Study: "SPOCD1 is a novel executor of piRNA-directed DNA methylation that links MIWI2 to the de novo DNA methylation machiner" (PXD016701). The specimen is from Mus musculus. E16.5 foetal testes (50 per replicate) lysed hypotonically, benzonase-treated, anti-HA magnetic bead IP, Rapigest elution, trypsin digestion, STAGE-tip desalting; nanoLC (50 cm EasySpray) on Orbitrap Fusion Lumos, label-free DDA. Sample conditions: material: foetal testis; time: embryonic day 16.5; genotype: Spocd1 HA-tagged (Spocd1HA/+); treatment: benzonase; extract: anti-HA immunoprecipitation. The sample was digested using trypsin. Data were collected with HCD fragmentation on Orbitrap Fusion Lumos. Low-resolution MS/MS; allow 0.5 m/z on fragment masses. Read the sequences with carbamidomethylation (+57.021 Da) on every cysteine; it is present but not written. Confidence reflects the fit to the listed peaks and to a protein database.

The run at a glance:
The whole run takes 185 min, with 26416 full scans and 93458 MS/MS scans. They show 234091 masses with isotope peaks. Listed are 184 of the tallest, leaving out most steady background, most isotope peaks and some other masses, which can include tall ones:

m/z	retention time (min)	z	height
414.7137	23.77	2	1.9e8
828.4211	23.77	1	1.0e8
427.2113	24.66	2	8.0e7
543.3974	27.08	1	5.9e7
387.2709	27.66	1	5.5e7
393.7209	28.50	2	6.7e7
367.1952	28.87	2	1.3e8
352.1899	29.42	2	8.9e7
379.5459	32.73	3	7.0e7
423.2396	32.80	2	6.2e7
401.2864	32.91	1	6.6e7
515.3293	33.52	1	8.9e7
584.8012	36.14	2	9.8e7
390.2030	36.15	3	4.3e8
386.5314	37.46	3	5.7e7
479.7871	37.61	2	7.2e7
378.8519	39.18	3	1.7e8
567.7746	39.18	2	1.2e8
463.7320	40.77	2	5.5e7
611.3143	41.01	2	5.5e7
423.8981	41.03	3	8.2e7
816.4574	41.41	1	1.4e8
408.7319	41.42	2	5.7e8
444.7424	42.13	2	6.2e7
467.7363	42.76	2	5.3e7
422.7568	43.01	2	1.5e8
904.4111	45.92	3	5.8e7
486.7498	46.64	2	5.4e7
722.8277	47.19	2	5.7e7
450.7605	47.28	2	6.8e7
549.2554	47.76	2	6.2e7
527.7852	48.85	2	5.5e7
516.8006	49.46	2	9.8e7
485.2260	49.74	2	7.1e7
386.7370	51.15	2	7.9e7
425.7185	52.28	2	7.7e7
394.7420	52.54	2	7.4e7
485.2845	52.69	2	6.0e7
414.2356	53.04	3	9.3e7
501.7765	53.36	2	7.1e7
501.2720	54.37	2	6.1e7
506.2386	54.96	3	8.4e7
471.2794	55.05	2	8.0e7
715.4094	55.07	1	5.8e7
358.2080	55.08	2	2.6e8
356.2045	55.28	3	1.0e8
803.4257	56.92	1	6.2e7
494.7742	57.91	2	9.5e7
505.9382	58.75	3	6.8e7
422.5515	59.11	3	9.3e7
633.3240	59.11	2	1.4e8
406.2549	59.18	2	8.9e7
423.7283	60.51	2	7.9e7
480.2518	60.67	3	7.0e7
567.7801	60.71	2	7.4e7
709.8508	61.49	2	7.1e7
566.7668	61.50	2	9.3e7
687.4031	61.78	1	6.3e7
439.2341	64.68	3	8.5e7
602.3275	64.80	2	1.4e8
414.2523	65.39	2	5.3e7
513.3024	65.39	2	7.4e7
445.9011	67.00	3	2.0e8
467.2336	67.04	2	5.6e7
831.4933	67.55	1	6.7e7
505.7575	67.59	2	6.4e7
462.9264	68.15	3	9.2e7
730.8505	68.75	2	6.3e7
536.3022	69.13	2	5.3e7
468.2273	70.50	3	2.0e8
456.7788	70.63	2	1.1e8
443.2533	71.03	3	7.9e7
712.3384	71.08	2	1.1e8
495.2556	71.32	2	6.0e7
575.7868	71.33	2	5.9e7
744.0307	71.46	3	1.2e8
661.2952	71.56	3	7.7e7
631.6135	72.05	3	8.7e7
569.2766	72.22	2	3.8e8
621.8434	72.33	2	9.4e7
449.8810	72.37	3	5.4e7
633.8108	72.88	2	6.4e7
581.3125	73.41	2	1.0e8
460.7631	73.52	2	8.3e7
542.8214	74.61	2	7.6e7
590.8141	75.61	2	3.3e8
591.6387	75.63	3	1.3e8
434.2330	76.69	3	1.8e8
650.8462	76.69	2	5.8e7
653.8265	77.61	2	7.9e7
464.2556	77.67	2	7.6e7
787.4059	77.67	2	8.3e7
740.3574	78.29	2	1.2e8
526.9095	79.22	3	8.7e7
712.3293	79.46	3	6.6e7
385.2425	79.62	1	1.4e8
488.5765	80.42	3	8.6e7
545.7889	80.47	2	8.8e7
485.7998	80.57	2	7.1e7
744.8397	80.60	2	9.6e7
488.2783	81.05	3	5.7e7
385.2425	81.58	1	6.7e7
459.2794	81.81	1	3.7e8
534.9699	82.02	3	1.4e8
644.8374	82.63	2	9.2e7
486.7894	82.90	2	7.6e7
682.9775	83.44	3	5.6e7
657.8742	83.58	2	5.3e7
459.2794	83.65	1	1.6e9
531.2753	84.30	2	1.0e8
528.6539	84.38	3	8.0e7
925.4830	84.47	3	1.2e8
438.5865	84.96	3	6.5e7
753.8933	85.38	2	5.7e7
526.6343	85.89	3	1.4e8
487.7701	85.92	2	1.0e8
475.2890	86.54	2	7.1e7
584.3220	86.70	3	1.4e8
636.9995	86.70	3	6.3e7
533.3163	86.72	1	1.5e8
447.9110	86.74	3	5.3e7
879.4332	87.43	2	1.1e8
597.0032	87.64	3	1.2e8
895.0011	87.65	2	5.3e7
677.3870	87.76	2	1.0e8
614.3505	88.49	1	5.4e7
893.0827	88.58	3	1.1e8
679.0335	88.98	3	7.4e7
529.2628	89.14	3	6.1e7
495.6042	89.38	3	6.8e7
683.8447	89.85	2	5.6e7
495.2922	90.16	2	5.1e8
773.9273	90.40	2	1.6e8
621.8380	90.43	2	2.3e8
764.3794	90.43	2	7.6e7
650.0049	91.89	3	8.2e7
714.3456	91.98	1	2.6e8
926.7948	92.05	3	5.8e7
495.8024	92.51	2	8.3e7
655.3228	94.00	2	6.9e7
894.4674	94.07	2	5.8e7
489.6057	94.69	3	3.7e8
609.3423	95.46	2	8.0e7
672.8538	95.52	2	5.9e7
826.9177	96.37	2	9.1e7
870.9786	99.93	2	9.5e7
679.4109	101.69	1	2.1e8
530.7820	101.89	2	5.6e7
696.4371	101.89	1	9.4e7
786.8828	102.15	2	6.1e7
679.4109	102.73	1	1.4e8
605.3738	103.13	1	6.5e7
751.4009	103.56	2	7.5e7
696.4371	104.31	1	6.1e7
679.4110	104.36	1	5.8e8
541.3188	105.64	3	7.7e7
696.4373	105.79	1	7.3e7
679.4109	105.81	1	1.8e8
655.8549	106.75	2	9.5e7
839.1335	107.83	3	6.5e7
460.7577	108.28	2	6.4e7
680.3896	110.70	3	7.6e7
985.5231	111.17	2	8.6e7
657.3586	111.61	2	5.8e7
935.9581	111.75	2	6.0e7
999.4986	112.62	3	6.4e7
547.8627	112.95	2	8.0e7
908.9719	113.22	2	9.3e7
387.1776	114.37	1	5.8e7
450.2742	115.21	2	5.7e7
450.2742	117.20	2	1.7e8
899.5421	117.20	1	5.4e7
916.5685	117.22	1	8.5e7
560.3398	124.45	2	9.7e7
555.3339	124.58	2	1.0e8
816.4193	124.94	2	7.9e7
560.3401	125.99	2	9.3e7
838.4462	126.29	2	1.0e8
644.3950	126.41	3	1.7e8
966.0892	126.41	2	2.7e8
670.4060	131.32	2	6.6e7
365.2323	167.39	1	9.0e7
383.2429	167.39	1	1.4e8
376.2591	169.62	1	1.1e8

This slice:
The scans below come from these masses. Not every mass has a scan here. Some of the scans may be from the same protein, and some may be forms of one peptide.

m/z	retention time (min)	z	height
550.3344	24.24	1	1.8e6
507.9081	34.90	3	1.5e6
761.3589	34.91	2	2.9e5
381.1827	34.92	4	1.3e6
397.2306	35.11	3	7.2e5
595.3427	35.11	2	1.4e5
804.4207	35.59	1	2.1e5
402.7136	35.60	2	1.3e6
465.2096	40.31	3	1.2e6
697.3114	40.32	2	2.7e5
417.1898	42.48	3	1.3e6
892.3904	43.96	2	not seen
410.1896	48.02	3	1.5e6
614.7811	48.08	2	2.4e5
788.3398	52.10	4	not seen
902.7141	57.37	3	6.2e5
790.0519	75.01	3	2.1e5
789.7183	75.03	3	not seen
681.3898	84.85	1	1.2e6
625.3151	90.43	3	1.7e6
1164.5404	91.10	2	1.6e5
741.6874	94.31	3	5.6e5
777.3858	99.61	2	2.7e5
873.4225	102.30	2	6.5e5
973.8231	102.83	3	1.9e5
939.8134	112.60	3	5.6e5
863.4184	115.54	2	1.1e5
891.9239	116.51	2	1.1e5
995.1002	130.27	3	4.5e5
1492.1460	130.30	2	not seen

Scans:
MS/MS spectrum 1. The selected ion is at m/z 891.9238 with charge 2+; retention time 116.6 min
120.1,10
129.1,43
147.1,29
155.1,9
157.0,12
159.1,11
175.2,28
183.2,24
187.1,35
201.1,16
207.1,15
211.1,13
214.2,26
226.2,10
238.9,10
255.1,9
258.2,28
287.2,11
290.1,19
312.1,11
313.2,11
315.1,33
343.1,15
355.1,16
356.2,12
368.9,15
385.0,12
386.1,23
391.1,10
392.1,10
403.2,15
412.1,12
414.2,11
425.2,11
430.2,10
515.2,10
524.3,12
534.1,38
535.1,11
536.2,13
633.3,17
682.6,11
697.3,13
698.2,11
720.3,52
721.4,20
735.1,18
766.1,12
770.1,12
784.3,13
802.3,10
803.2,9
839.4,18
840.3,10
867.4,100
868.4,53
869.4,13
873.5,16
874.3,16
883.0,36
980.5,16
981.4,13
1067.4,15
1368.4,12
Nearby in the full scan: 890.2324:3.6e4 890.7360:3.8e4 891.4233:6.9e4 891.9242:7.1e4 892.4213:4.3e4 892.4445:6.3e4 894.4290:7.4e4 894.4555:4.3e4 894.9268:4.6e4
Annotation: 175.2 is y1 | 290.1 is y2 | 403.2 is y3 | 534.1 is y4 | 633.3 is y5 | 720.3 is y6 | 867.4 is y7 | 980.5 is y8 | 1067.4 is y9 | 1368.4 is y12 | 157.0 is b2 | 214.2 is b3 | 343.1 is b4 | 414.2 is b5 | 802.3 is b9 | 697.3 is b8-H2O | 784.3 is b9-H2O | 129.1 is a2 | 315.1 is a4 | 386.1 is a5 or y3-NH3 | 120.1 is imm(F) | 535.1 is y4 M+1 | 721.4 is y6 M+1 | 868.4 is y7 M+1
Hits:
  GVGEAGDESIFSVMIDR picked at isotope +1	99%
Protein: Cytoplasmic dynein 2 heavy chain 1 (Dync2h1, Q45VK7)

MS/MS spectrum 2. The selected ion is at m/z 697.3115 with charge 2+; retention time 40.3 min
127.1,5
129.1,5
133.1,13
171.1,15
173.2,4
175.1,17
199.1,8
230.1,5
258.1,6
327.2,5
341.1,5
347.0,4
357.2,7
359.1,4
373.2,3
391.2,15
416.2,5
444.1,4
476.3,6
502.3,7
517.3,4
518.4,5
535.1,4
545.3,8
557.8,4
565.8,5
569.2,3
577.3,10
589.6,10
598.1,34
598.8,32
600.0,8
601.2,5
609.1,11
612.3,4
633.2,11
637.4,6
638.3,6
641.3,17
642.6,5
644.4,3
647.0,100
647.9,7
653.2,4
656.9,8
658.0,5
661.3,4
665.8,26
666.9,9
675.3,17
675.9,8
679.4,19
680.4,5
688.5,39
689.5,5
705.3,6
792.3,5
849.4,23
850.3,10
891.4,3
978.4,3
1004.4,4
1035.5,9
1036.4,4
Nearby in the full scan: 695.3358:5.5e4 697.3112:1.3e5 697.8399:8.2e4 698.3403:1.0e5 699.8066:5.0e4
Annotation: 175.1 is y1 | 476.3 is y3 | 577.3 is y4 | 705.3 is y5 | 792.3 is y6 | 849.4 is y7 | 978.4 is y8 | 1035.5 is y9 | 518.4 is y9++ | 598.1 is y10++ | 647.0 is y11++ | 199.1 is b2 | 359.1 is b3 | 416.2 is b4 | 341.1 is b3-H2O | 171.1 is a2 | 688.5 is precursor-H2O++ | 850.3 is y7 M+1 | 1036.4 is y9 M+1
Hits:
  TPCGEGSKTWDR	99%
Protein: Small ribosomal subunit protein uS10 (Rps20, P60867)

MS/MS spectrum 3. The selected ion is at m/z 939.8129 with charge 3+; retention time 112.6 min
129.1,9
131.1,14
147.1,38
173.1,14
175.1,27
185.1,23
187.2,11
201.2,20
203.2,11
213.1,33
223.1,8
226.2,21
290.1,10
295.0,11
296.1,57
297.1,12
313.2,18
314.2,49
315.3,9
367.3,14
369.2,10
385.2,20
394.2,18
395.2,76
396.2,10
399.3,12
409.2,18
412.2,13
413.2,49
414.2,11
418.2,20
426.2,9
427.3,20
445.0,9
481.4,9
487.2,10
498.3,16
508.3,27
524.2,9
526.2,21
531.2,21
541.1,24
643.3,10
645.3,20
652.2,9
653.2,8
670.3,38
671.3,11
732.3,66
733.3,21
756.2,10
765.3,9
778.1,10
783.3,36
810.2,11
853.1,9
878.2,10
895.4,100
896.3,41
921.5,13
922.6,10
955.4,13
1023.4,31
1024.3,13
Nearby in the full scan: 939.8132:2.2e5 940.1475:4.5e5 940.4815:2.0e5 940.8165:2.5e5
Annotation: 175.1 is y1 | 290.1 is y2 | 418.2 is y3 | 531.2 is y4 | 645.3 is y5 | 732.3 is y6 | 895.4 is y7 | 1023.4 is y8 | 213.1 is b2 | 314.2 is b3 | 413.2 is b4 | 526.2 is b5 | 296.1 is b3-H2O | 395.2 is b4-H2O | 508.3 is b5-H2O | 185.1 is a2 | 385.2 is a4 | 498.3 is a5 | 396.2 is b4-H2O M+1 | 414.2 is b4 M+1 | 733.3 is y6 M+1 | 896.3 is y7 M+1 | 1024.3 is y8 M+1
Hits:
  VLTVIPQSVEEIGDTNVQYSNLQDR	99%
Protein: Cytoplasmic dynein 2 heavy chain 1 (Dync2h1, Q45VK7)

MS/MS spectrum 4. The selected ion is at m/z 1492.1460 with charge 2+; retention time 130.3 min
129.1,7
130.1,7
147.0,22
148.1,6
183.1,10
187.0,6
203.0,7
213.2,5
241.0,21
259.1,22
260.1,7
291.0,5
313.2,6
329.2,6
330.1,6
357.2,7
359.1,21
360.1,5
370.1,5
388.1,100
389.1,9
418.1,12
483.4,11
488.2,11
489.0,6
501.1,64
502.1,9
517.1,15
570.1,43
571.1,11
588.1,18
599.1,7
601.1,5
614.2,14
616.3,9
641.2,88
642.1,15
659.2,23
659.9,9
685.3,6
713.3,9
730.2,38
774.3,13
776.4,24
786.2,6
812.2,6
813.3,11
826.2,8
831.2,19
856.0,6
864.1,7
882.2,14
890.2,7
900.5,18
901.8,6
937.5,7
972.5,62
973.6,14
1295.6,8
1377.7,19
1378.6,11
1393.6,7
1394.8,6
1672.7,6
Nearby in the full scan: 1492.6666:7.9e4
Annotation: 147.0 is y1 | 260.1 is y2 | 359.1 is y3 | 488.2 is y4 | 616.3 is y5 | 776.4 is y6 | 972.5 is y8 | 1295.6 is y10 | 1672.7 is y13 | 901.8 is y14++ | 259.1 is b2 | 388.1 is b3 | 501.1 is b4 | 588.1 is b5 | 659.2 is b6 | 730.2 is b7 | 831.2 is b8 | 129.1 is y1-H2O | 241.0 is b2-H2O | 370.1 is b3-H2O | 570.1 is b5-H2O | 641.2 is b6-H2O | 713.3 is b7-NH3 | 813.3 is b8-H2O | 890.2 is a9 | 389.1 is b3 M+1 | 502.1 is b4 M+1 | 571.1 is b5-H2O M+1 | 642.1 is b6-H2O M+1 | 973.6 is y8 M+1
Hits:
  [Acetyl]-SEELSAATSYTEDDFYCPVCQEVLK	99%
Protein: E3 ubiquitin-protein ligase RNF138 (Rnf138, Q9CQE0)

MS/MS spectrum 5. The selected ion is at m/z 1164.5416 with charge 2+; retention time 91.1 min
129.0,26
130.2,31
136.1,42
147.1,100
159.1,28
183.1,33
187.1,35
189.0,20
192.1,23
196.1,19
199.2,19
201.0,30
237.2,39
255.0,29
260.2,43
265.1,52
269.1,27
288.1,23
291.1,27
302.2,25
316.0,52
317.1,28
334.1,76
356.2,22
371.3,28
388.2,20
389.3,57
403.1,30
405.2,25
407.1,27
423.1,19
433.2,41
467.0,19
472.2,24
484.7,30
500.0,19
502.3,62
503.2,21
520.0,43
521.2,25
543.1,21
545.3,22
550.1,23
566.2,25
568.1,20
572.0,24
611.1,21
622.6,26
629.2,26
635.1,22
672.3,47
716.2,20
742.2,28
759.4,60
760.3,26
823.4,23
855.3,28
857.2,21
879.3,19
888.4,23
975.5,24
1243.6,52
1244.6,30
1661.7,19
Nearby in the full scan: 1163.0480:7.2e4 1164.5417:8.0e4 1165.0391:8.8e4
Annotation: 147.1 is y1 | 260.2 is y2 | 389.3 is y3 | 502.3 is y4 | 672.3 is y6 | 759.4 is y7 | 888.4 is y8 | 975.5 is y9 | 1243.6 is y12 | 622.6 is y12++ | 1661.7 is y16 | 265.1 is b2 | 566.2 is b5 | 129.0 is y1-H2O | 371.3 is y3-H2O | 334.1 is b3-H2O | 433.2 is b4-H2O | 823.4 is b8-H2O | 237.2 is a2 | 423.1 is a4 | 503.2 is y4 M+1 | 760.3 is y7 M+1 | 1244.6 is y12 M+1
Hits:
  YTSVDTSSEDPGNSESGILELK	99%
Protein: Cytoplasmic dynein 2 heavy chain 1 (Dync2h1, Q45VK7)

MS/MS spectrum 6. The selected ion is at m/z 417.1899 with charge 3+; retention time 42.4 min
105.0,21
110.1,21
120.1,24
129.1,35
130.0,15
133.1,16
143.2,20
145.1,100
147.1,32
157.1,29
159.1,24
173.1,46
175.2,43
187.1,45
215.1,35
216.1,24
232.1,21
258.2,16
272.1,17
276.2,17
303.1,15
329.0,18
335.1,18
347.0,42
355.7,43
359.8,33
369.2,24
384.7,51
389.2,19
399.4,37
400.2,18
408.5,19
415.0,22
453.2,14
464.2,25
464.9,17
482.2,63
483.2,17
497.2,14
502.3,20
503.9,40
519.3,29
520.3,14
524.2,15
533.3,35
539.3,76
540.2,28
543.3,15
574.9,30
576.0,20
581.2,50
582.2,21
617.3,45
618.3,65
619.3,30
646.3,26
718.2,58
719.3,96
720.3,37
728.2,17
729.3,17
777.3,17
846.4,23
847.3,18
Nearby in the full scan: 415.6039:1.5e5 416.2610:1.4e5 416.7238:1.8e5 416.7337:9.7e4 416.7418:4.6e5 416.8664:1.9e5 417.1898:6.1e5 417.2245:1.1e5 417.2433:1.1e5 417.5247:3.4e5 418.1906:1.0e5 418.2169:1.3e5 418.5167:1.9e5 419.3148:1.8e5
Annotation: 175.2 is y1 | 335.1 is y2 | 482.2 is y3 | 581.2 is y4 | 718.2 is y5 | 359.8 is y5++ | 846.4 is y6 | 503.9 is y7++ | 539.3 is y8++ | 574.9 is y9++ | 173.1 is b2 | 384.7 is b7++ | 157.1 is y1-H2O | 464.2 is y3-H2O | 145.1 is a2 | 110.1 is imm(H) | 120.1 is imm(F) | 483.2 is y3 M+1 | 582.2 is y4 M+1
Hits:
  TAACQHVFCR	99%
Protein: E3 ubiquitin-protein ligase RNF138 (Rnf138, Q9CQE0)

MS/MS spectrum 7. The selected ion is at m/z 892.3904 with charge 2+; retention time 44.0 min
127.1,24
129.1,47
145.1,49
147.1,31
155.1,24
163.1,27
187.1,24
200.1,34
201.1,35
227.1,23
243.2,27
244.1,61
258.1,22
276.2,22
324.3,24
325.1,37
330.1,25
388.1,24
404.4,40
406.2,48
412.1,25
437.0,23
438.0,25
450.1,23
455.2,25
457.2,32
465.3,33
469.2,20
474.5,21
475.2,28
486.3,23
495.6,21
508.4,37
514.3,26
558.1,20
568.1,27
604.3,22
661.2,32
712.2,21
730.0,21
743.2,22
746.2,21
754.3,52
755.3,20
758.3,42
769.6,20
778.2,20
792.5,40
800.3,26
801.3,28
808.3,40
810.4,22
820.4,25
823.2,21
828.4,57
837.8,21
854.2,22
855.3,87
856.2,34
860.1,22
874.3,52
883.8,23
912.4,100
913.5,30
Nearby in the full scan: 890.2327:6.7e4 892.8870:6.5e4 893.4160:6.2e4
Annotation: 147.1 is y1 | 276.2 is y2 | 475.2 is y5 | 604.3 is y6 | 661.2 is y7 | 758.3 is y8 | 855.3 is y9 | 912.4 is y10 | 828.4 is y19++ | 129.1 is b2 | 200.1 is b3 | 743.2 is b10 | 258.1 is y2-H2O | 330.1 is y3-NH3 | 854.2 is b11-H2O | 856.2 is y9 M+1 | 913.5 is y10 M+1
Hits:
  GAAEGGGGEGEGPPGEAGAEK	99%
Protein: Homeobox protein Hox-D11 (Hoxd11, P23813)

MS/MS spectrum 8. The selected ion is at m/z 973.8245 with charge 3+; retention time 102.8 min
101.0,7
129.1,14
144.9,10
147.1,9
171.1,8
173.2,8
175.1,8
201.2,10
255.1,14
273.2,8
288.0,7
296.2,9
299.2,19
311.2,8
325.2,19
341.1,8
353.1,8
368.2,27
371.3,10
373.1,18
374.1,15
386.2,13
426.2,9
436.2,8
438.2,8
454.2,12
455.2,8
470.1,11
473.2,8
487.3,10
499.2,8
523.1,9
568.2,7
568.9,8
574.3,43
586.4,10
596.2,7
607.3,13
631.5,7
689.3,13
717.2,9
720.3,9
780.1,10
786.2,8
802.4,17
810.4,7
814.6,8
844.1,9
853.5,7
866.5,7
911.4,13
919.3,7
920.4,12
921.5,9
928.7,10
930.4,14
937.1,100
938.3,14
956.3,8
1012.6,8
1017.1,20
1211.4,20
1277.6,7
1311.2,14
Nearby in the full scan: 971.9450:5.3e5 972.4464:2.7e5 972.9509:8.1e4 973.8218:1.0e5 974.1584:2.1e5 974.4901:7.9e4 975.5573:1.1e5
Annotation: 175.1 is y1 | 374.1 is y3 | 487.3 is y4 | 574.3 is y5 | 689.3 is y6 | 802.4 is y7 | 930.4 is y8 | 1277.6 is y11 | 937.1 is y17++ | 1017.1 is y18++ | 1211.4 is y22++ | 1311.2 is y24++ | 171.1 is b2 | 299.2 is b3 | 386.2 is b4 | 499.2 is b5 | 586.4 is b6 | 786.2 is b8 | 470.1 is y4-NH3 | 844.1 is y15-H2O++ | 368.2 is b4-H2O | 568.2 is b6-H2O
Hits:
  IGQSLSSLTCPAEQGIMSEKLDSLQAR	99%
Protein: Microtubule-actin cross-linking factor 1, isoforms 6/7 (Macf1, Q69ZZ9)

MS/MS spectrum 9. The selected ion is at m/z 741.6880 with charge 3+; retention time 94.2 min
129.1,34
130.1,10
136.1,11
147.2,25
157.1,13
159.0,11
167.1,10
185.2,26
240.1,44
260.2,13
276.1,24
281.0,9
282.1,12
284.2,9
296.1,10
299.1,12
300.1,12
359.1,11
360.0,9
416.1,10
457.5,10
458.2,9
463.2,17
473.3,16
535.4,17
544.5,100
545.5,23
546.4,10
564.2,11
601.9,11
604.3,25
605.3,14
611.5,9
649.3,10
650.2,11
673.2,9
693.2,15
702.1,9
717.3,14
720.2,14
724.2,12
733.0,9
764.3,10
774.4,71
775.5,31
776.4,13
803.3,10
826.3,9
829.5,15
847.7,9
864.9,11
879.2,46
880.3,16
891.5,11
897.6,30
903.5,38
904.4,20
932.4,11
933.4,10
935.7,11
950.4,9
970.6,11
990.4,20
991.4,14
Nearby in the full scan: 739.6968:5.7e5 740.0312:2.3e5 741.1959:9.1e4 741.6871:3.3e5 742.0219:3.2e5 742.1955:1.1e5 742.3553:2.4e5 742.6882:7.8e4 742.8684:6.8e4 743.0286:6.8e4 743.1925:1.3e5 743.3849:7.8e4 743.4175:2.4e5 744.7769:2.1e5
Annotation: 147.2 is y1 | 260.2 is y2 | 473.3 is y4 | 604.3 is y5 | 717.3 is y6 | 774.4 is y7 | 903.5 is y8 | 990.4 is y9 | 544.5 is y10++ | 601.9 is y11++ | 891.5 is y16++ | 720.2 is b6 | 950.4 is b8 | 129.1 is y1-H2O | 240.1 is b2-H2O | 803.3 is b7-H2O | 932.4 is b8-H2O | 359.1 is y3 or y6++ | 702.1 is y13++ or b6-H2O | 136.1 is imm(Y) | 775.5 is y7 M+1 | 904.4 is y8 M+1 | 991.4 is y9 M+1
Hits:
  EKPSYDTEADPSEGLMNVLK	99%
Protein: Calcyclin-binding protein (Cacybp, Q9CXW3)

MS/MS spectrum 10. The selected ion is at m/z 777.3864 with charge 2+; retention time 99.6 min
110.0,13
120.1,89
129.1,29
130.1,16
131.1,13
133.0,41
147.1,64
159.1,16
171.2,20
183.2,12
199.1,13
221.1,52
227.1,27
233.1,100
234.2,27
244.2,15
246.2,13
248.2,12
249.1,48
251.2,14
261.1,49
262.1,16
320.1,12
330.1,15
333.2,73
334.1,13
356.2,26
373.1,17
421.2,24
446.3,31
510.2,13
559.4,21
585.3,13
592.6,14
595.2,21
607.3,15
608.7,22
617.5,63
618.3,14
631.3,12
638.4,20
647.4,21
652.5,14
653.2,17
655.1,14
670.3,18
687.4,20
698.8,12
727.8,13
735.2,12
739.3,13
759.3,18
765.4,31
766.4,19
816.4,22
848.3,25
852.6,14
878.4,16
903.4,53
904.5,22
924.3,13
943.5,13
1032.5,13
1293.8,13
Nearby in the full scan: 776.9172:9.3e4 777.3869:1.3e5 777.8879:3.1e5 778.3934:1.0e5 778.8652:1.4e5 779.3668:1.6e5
Annotation: 147.1 is y1 | 333.2 is y2 | 446.3 is y3 | 559.4 is y4 | 687.4 is y5 | 816.4 is y6 | 903.4 is y7 | 1032.5 is y8 | 647.4 is y10++ | 261.1 is b2 | 421.2 is b3 | 129.1 is y1-H2O | 233.1 is a2 | 159.1 is imm(W) | 904.5 is y7 M+1
Hits:
  FLCTESEQLIWK	99%
Protein: Cytoplasmic dynein 2 heavy chain 1 (Dync2h1, Q45VK7)

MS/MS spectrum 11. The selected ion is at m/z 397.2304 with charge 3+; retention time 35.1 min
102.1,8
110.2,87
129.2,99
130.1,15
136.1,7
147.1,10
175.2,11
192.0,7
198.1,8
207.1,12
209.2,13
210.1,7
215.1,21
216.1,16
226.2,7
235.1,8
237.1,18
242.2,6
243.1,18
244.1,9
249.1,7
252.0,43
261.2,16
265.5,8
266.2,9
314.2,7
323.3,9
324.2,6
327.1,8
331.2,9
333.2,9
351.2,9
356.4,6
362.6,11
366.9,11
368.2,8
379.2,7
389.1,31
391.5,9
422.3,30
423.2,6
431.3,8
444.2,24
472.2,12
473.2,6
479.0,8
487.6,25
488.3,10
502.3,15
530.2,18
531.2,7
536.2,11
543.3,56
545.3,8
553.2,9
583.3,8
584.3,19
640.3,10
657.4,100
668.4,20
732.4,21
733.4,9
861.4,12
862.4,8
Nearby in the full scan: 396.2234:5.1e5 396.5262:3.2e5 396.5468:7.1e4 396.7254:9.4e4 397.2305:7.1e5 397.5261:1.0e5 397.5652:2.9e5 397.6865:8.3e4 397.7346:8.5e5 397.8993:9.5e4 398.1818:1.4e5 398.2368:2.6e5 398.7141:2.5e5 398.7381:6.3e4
Annotation: 147.1 is y1 | 261.2 is y2 | 389.1 is y3 | 502.3 is y4 | 252.0 is y4++ | 732.4 is y6 | 366.9 is y6++ | 861.4 is y7 | 431.3 is y7++ | 488.3 is y8++ | 129.2 is y1-H2O | 243.1 is y2-H2O | 198.1 is b2-H2O | 391.5 is precursor-H2O+++ | 733.4 is y6 M+1 | 862.4 is y7 M+1
Hits:
  SKIETELKNK	99%
Protein: Calcyclin-binding protein (Cacybp, Q9CXW3)

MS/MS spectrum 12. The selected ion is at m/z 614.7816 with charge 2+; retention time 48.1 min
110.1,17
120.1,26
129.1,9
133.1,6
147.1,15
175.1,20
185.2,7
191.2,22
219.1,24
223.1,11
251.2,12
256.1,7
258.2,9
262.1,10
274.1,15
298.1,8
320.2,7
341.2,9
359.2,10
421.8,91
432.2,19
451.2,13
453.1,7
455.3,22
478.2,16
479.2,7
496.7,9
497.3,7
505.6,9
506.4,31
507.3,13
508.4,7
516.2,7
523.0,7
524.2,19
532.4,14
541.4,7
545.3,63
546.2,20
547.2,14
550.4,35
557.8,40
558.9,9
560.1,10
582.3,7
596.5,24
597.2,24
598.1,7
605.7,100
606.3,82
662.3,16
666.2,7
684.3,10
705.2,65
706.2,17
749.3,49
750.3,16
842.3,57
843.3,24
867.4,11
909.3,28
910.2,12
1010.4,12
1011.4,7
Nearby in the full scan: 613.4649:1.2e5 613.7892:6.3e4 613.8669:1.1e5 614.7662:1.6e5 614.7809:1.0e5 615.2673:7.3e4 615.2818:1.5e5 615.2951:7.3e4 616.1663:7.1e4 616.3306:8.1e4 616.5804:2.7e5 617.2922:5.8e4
Annotation: 175.1 is y1 | 545.3 is y4 | 705.2 is y5 | 842.3 is y6 | 421.8 is y6++ | 478.2 is y7++ | 550.4 is y9++ | 274.1 is b3 | 524.2 is b5 | 684.3 is b6 | 541.4 is y9-H2O++ | 256.1 is b3-H2O | 666.2 is b6-H2O | 359.2 is a4 | 605.7 is precursor-H2O++ | 110.1 is imm(H) | 546.2 is y4 M+1 | 706.2 is y5 M+1 | 843.3 is y6 M+1
Hits:
  ESGIHCPLCR	99%
Protein: E3 ubiquitin-protein ligase RNF138 (Rnf138, Q9CQE0)

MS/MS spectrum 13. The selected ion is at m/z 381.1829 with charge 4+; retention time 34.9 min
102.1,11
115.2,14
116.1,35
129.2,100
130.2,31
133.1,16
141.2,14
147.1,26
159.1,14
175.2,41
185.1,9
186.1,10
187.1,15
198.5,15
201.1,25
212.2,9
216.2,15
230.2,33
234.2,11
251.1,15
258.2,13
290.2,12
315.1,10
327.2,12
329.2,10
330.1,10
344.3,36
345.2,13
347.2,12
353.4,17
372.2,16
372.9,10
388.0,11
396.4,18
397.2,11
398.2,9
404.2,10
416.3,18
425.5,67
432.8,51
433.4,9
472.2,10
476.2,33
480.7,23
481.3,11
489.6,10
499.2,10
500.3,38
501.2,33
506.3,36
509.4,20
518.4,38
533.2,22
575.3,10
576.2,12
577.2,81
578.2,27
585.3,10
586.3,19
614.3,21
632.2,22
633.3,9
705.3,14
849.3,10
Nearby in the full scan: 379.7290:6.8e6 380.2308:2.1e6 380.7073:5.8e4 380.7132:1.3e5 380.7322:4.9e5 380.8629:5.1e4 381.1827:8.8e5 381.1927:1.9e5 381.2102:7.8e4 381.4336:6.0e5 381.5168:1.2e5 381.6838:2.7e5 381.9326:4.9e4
Relative to scan 2, this peptide measures about 128.09 Da heavier. The peaks in common include that scan's y1, y3, y4, y5, y7 and y9++. Moved by the same mass: scan 2's b2 to 327.2 (b3 here).
Annotation: 175.2 is y1 | 290.2 is y2 | 476.2 is y3 | 577.2 is y4 | 705.3 is y5 | 353.4 is y5++ | 849.3 is y7 | 425.5 is y7++ | 518.4 is y9++ | 230.2 is b2 | 327.2 is b3 | 212.2 is b2-H2O | 159.1 is imm(W) | 578.2 is y4 M+1
Hits:
  KTPCGEGSKTWDR	99%
Protein: Small ribosomal subunit protein uS10 (Rps20, P60867)

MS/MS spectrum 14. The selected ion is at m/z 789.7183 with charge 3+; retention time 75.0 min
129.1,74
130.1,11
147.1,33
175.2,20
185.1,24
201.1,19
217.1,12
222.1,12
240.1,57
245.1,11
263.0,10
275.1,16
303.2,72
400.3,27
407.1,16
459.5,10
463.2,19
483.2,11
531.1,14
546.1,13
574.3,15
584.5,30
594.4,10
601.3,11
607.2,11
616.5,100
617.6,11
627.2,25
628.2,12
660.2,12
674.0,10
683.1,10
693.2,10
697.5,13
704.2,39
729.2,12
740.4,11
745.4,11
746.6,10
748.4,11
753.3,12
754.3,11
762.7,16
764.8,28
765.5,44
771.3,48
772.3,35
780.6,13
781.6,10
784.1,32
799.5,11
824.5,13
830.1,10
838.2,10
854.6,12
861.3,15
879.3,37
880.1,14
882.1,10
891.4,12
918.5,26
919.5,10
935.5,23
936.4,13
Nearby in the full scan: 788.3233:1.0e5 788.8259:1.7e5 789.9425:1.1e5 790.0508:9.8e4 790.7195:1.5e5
Relative to scan 9, this peptide measures about 144.09 Da heavier. Recurring here: scan 9's y1. Moved by the same mass, divided by the ion's charge: that scan's y5 to 748.4 (y6 here), y7 to 918.5 (y8 here), y10++ to 616.5 (y11++ here), y11++ to 674.0 (y12++ here).
Annotation: 147.1 is y1 | 275.1 is y2 | 601.3 is y5 | 748.4 is y6 | 918.5 is y8 | 616.5 is y11++ | 674.0 is y12++ | 824.5 is y15++ | 882.1 is y16++ | 704.2 is y19+++ | 303.2 is b5++ | 129.1 is y1-H2O | 240.1 is b2-H2O | 784.1 is precursor-H2O+++ | 919.5 is y8 M+1
Hits:
  EKPSYDTEADPSEGLM[Oxidation]NVLKK	99%
Protein: Calcyclin-binding protein (Cacybp, Q9CXW3)

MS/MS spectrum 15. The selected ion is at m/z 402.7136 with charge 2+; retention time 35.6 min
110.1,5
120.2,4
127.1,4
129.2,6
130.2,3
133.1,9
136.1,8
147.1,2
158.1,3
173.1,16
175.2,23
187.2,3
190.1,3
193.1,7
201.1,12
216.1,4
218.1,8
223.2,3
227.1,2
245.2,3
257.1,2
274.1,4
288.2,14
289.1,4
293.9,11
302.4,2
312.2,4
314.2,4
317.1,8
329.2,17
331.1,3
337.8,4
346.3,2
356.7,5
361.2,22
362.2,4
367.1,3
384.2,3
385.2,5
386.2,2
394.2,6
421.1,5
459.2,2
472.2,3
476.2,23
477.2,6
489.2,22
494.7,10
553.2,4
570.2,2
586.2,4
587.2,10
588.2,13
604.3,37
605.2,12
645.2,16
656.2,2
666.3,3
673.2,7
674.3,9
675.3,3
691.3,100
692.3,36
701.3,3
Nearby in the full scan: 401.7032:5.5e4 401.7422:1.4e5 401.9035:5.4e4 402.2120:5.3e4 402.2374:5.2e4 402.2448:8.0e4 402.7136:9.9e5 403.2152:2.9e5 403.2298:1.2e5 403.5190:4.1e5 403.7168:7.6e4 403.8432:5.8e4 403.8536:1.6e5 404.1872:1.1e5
Annotation: 175.2 is y1 | 274.1 is y2 | 361.2 is y3 | 476.2 is y4 | 604.3 is y5 | 691.3 is y6 | 201.1 is b2 | 329.2 is b3 | 158.1 is y1-NH3 | 257.1 is y2-NH3 | 459.2 is y4-NH3 | 587.2 is y5-NH3 | 674.3 is y6-NH3 | 312.2 is b3-NH3 | 173.1 is a2 | 362.2 is y3 M+1 | 477.2 is y4 M+1 | 605.2 is y5 M+1 | 675.3 is y6-NH3 M+1 | 692.3 is y6 M+1
Hits:
  ISQDSVR	99%
Protein: E3 ubiquitin-protein ligase RNF138 (Rnf138, Q9CQE0)

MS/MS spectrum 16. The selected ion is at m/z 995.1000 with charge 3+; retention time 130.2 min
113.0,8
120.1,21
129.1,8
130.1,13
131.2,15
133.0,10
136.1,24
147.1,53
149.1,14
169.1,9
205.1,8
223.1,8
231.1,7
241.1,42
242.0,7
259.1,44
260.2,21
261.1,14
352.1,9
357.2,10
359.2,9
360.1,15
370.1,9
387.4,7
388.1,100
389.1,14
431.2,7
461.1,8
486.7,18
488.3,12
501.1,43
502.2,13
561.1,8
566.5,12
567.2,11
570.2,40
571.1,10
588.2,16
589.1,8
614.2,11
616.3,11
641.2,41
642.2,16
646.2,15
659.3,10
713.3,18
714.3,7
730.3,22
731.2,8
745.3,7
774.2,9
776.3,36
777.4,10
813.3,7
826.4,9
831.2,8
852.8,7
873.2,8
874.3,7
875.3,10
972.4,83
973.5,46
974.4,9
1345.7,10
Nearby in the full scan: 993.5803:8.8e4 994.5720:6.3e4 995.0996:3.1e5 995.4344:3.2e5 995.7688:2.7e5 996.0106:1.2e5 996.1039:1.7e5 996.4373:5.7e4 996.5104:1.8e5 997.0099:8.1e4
Same neutral mass as scan 4, in a different charge state and at about the same time. Shared peaks include scan 4's b8, y1, y2, y3, y4, y5, y6 and y8.
Annotation: 147.1 is y1 | 260.2 is y2 | 359.2 is y3 | 488.3 is y4 | 616.3 is y5 | 776.3 is y6 | 875.3 is y7 | 972.4 is y8 | 486.7 is y8++ | 259.1 is b2 | 388.1 is b3 | 501.1 is b4 | 588.2 is b5 | 659.3 is b6 | 730.3 is b7 | 831.2 is b8 | 129.1 is y1-H2O | 241.1 is b2-H2O | 370.1 is b3-H2O | 570.2 is b5-H2O | 641.2 is b6-H2O | 813.3 is b8-H2O | 231.1 is a2 | 360.1 is a3 | 120.1 is imm(F) | 136.1 is imm(Y) | 389.1 is b3 M+1 | 502.2 is b4 M+1 | 571.1 is b5-H2O M+1 | 589.1 is b5 M+1 | 642.2 is b6-H2O M+1 | 731.2 is b7 M+1 | 777.4 is y6 M+1 | 973.5 is y8 M+1
Hits:
  [Acetyl]-SEELSAATSYTEDDFYCPVCQEVLK	99%
Protein: E3 ubiquitin-protein ligase RNF138 (Rnf138, Q9CQE0)

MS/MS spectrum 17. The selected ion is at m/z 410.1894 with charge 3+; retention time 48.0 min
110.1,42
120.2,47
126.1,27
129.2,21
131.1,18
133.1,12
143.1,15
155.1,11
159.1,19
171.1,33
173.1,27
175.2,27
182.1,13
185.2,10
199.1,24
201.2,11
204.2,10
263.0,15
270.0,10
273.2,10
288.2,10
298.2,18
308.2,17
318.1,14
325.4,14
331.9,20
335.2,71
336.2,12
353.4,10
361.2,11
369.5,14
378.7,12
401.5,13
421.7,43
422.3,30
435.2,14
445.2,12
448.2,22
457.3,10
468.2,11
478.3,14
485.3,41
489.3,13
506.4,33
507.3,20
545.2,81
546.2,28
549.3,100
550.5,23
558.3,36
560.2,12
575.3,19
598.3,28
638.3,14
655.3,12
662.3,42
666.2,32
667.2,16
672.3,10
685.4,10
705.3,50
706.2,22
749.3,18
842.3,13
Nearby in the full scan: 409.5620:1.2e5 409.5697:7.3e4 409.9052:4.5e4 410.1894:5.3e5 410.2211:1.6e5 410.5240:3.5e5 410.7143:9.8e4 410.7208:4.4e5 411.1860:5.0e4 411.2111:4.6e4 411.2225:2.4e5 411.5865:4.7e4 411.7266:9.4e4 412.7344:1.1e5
The same neutral mass as scan 12, in a different charge state and at about the same time. Shared peaks include that scan's y1, y4, y5, y6, y6++, y7++ and y9++.
Annotation: 175.2 is y1 | 335.2 is y2 | 448.2 is y3 | 545.2 is y4 | 273.2 is y4++ | 705.3 is y5 | 353.4 is y5++ | 842.3 is y6 | 421.7 is y6++ | 478.3 is y7++ | 550.5 is y9++ | 318.1 is y2-NH3 | 199.1 is b2-H2O | 110.1 is imm(H) | 546.2 is y4 M+1 | 706.2 is y5 M+1
Hits:
  ESGIHCPLCR	99%
Protein: E3 ubiquitin-protein ligase RNF138 (Rnf138, Q9CQE0)

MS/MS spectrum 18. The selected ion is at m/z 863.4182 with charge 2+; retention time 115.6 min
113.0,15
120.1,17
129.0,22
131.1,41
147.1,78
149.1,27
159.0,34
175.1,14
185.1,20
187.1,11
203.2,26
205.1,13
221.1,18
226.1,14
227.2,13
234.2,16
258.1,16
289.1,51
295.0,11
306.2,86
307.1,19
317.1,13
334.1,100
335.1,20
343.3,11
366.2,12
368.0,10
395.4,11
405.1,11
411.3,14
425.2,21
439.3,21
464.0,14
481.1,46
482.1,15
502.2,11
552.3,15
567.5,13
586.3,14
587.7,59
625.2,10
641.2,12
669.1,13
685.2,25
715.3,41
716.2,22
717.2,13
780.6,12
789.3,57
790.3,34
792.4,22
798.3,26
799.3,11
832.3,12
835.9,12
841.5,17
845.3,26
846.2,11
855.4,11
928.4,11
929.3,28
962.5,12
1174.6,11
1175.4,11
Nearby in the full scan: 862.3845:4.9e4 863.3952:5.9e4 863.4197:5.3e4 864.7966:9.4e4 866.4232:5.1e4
Annotation: 147.1 is y1 | 962.5 is y9 | 1174.6 is y11 | 587.7 is y11++ | 334.1 is b2 | 481.1 is b3 | 552.3 is b4 | 129.0 is y1-H2O | 306.2 is a2 | 120.1 is imm(F) | 482.1 is b3 M+1
Hits:
  WFFAPDGSQEALMVK	90%
Protein: V-set and transmembrane domain-containing protein 4 (Vstm4, T1NXB5)

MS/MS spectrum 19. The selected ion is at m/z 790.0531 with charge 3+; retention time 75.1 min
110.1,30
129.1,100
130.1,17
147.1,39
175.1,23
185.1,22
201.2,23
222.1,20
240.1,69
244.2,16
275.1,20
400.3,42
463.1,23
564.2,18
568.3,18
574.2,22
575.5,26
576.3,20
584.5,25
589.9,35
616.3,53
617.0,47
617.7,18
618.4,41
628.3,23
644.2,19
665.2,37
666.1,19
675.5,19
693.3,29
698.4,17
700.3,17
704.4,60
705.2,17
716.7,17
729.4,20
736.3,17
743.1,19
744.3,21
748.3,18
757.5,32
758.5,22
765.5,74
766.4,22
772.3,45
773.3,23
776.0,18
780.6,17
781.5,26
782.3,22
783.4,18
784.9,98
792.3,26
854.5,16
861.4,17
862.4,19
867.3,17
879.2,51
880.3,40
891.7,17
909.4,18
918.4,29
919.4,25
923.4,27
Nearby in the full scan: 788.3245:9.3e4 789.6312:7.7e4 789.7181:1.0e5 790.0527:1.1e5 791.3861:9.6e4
Annotation: 147.1 is y1 | 275.1 is y2 | 748.3 is y6 | 861.4 is y7 | 918.4 is y8 | 616.3 is y11++ | 704.4 is y19+++ | 129.1 is y1-H2O | 240.1 is b2-H2O
Hits:
  EKPSYDTEADPSEGLM[Oxidation]NVLKK picked at isotope +1	99%
Protein: Calcyclin-binding protein (Cacybp, Q9CXW3)

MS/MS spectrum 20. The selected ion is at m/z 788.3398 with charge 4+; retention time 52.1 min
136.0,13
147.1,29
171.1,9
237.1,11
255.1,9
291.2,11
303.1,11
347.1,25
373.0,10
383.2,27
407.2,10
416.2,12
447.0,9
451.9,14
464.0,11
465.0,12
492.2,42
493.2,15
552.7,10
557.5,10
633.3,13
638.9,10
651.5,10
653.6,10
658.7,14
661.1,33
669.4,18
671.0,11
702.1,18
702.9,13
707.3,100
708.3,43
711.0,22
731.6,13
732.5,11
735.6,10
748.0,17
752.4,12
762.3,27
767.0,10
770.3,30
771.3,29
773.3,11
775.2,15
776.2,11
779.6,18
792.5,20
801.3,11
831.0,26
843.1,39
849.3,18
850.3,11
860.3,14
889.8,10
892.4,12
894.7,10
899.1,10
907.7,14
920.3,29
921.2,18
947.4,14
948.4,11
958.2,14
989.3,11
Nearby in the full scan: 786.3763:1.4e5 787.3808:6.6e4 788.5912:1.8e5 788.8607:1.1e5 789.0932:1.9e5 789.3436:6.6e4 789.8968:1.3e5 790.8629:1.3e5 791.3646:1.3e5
Annotation: 147.1 is y1 | 492.2 is y4 | 773.3 is y7 | 860.3 is y8 | 947.4 is y9 | 792.5 is y14++ | 843.1 is y15++ | 907.7 is y16++ | 661.1 is b6 | 762.3 is b7 | 849.3 is b8 | 920.3 is b9 | 669.4 is b13++ | 989.3 is b10-H2O | 136.0 is imm(Y) | 493.2 is y4 M+1 | 850.3 is b8 M+1 | 921.2 is b9 M+1 | 948.4 is y9 M+1
Hits:
  SSNRSETSASDNTETYQEDTSSSGHPTFK	99%
Protein: E3 ubiquitin-protein ligase RNF138 (Rnf138, Q9CQE0)

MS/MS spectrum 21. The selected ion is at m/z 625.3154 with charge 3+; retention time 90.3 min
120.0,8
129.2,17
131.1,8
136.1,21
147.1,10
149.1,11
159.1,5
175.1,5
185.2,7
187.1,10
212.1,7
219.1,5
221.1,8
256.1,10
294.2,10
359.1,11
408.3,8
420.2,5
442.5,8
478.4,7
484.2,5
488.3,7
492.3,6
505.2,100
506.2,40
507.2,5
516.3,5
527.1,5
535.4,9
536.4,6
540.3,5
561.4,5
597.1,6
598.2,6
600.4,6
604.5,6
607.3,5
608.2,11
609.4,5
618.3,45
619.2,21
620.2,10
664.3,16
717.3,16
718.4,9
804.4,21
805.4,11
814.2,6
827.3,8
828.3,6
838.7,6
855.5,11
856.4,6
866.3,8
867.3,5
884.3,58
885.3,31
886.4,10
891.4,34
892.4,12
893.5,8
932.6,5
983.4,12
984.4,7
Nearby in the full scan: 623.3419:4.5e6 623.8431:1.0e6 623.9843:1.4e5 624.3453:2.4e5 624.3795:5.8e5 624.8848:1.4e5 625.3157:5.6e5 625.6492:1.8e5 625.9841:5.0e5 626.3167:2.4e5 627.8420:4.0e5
Annotation: 147.1 is y1 | 294.2 is y2 | 408.3 is y3 | 505.2 is y4 | 618.3 is y5 | 717.3 is y6 | 359.1 is y6++ | 804.4 is y7 | 891.4 is y8 | 420.2 is b3 | 664.3 is b5 | 827.3 is b6 | 884.3 is b7 | 983.4 is b8 | 492.3 is b8++ | 488.3 is y4-NH3 | 866.3 is b7-H2O | 855.5 is b15-H2O++ | 120.0 is imm(F) | 136.1 is imm(Y) | 506.2 is y4 M+1 | 619.2 is y5 M+1 | 718.4 is y6 M+1 | 805.4 is y7 M+1 | 885.3 is b7 M+1 | 892.4 is y8 M+1 | 984.4 is b8 M+1
Hits:
  KYQDEYGVSSVIPNFK	99%
Protein: E3 ubiquitin-protein ligase RNF138 (Rnf138, Q9CQE0)

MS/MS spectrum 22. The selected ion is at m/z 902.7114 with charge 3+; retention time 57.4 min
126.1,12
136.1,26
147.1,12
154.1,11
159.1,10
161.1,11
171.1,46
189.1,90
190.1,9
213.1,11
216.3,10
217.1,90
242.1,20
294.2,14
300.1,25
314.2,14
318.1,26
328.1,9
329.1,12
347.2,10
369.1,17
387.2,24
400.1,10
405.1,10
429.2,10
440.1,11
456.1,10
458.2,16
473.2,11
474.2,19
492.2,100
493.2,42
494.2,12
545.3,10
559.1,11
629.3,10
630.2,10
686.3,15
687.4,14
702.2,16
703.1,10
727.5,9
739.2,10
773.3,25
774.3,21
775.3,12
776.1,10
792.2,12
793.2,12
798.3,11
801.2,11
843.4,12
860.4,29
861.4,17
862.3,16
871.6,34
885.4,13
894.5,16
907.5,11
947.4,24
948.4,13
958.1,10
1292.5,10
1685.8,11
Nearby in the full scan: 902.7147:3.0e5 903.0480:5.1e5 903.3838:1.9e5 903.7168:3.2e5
Against scan 20, this peptide measures about 444.22 Da lighter. The peaks in common include scan 20's y1, y4, y7, y8, y9 and y16++. Shifted by that mass: scan 20's b6 to 217.1 (b2 here), b7 to 318.1 (b3 here), b8 to 405.1 (b4 here).
Annotation: 147.1 is y1 | 294.2 is y2 | 492.2 is y4 | 629.3 is y5 | 686.3 is y6 | 773.3 is y7 | 860.4 is y8 | 947.4 is y9 | 1292.5 is y12 | 907.5 is y16++ | 958.1 is y17++ | 217.1 is b2 | 318.1 is b3 | 405.1 is b4 | 792.2 is b8 | 300.1 is b3-H2O | 458.2 is b5-H2O | 871.6 is b16-H2O++ | 189.1 is a2 | 387.2 is y7++ or b4-H2O | 136.1 is imm(Y) | 493.2 is y4 M+1 | 861.4 is y8 M+1 | 948.4 is y9 M+1
Hits:
  SETSASDNTETYQEDTSSSGHPTFK	99%
Protein: E3 ubiquitin-protein ligase RNF138 (Rnf138, Q9CQE0)

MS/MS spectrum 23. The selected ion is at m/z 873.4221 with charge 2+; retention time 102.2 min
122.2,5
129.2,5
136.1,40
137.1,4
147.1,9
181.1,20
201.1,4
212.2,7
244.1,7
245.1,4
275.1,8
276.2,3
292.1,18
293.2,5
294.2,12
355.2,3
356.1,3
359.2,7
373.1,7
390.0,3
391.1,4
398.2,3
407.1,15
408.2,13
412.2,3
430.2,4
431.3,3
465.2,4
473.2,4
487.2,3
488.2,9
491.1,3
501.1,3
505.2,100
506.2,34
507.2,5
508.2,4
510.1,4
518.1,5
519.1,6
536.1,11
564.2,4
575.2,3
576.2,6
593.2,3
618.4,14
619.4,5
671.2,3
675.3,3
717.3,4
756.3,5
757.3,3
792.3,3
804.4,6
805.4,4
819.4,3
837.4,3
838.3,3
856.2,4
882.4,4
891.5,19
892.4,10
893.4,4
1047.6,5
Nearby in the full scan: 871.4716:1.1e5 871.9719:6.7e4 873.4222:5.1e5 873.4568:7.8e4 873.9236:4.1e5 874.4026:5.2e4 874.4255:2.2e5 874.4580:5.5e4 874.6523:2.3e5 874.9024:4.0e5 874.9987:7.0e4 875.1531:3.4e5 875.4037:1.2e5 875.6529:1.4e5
Compared with scan 21, this peptide measures about 128.09 Da lighter. Shared peaks include scan 21's y1, y2, y3, y4, y5, y6, y7 and y8. Shifted by that mass: scan 21's b3 to 292.1 (b2 here), b5 to 536.1 (b4 here), b7 to 756.3 (b6 here).
Annotation: 147.1 is y1 | 294.2 is y2 | 408.2 is y3 | 505.2 is y4 | 618.4 is y5 | 717.3 is y6 | 804.4 is y7 | 891.5 is y8 | 1047.6 is y10 | 292.1 is b2 | 407.1 is b3 | 536.1 is b4 | 756.3 is b6 | 129.2 is y1-H2O | 391.1 is y3-NH3 | 488.2 is y4-NH3 | 275.1 is b2-NH3 | 518.1 is b4-H2O | 519.1 is b4-NH3 | 837.4 is b7-H2O | 838.3 is b7-NH3 | 671.2 is a5 | 506.2 is y4 M+1 | 619.4 is y5 M+1 | 892.4 is y8 M+1
Hits:
  YQDEYGVSSVIPNFK	99%
Protein: E3 ubiquitin-protein ligase RNF138 (Rnf138, Q9CQE0)

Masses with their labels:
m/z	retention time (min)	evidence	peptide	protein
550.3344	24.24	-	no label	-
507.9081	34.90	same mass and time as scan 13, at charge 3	KTPCGEGSKTWDR	Rps20
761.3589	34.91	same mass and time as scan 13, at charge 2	KTPCGEGSKTWDR	Rps20
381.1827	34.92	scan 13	KTPCGEGSKTWDR	Rps20
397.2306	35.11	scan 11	SKIETELKNK	Cacybp
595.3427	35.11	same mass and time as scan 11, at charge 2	SKIETELKNK	Cacybp
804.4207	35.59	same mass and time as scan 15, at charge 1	ISQDSVR	Rnf138
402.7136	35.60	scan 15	ISQDSVR	Rnf138
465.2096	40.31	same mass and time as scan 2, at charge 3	TPCGEGSKTWDR	Rps20
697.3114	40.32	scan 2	TPCGEGSKTWDR	Rps20
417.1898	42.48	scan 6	TAACQHVFCR	Rnf138
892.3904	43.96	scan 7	GAAEGGGGEGEGPPGEAGAEK	Hoxd11
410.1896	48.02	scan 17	ESGIHCPLCR	Rnf138
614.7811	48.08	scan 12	ESGIHCPLCR	Rnf138
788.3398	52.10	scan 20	SSNRSETSASDNTETYQEDTSSSGHPTFK	Rnf138
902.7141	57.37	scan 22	SETSASDNTETYQEDTSSSGHPTFK	Rnf138
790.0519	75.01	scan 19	EKPSYDTEADPSEGLM[Oxidation]NVLKK picked at isotope +1	Cacybp
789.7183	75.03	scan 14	EKPSYDTEADPSEGLM[Oxidation]NVLKK	Cacybp
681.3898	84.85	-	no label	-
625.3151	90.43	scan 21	KYQDEYGVSSVIPNFK	Rnf138
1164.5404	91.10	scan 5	YTSVDTSSEDPGNSESGILELK	Dync2h1
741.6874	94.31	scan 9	EKPSYDTEADPSEGLMNVLK	Cacybp
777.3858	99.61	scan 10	FLCTESEQLIWK	Dync2h1
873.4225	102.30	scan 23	YQDEYGVSSVIPNFK	Rnf138
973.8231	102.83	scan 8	IGQSLSSLTCPAEQGIMSEKLDSLQAR	Macf1
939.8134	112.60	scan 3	VLTVIPQSVEEIGDTNVQYSNLQDR	Dync2h1
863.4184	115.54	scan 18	WFFAPDGSQEALMVK	Vstm4
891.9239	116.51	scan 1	GVGEAGDESIFSVMIDR picked at isotope +1	Dync2h1
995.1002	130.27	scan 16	[Acetyl]-SEELSAATSYTEDDFYCPVCQEVLK	Rnf138
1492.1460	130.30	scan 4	[Acetyl]-SEELSAATSYTEDDFYCPVCQEVLK	Rnf138

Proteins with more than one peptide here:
- Scans 1, 3, 5 and 10: 4 peptides of Cytoplasmic dynein 2 heavy chain 1 (Dync2h1, Q45VK7). These scans cover residues 815-831, 955-979, 1574-1595 and 3242-3253 of its 4306 residues.
- Scans 2 and 13: 2 peptides of Small ribosomal subunit protein uS10 (Rps20, P60867). These scans cover residues 67-79 of its 119 residues.
- Scans 4, 6, 12, 15, 16, 17, 20, 21, 22 and 23: 8 peptides of E3 ubiquitin-protein ligase RNF138 (Rnf138, Q9CQE0). These scans cover residues 2-26, 31-40, 49-58 and 107-158 of its 245 residues.
- Scans 9, 11, 14 and 19: 3 peptides of Calcyclin-binding protein (Cacybp, Q9CXW3). These scans cover residues 36-45 and 178-198 of its 229 residues.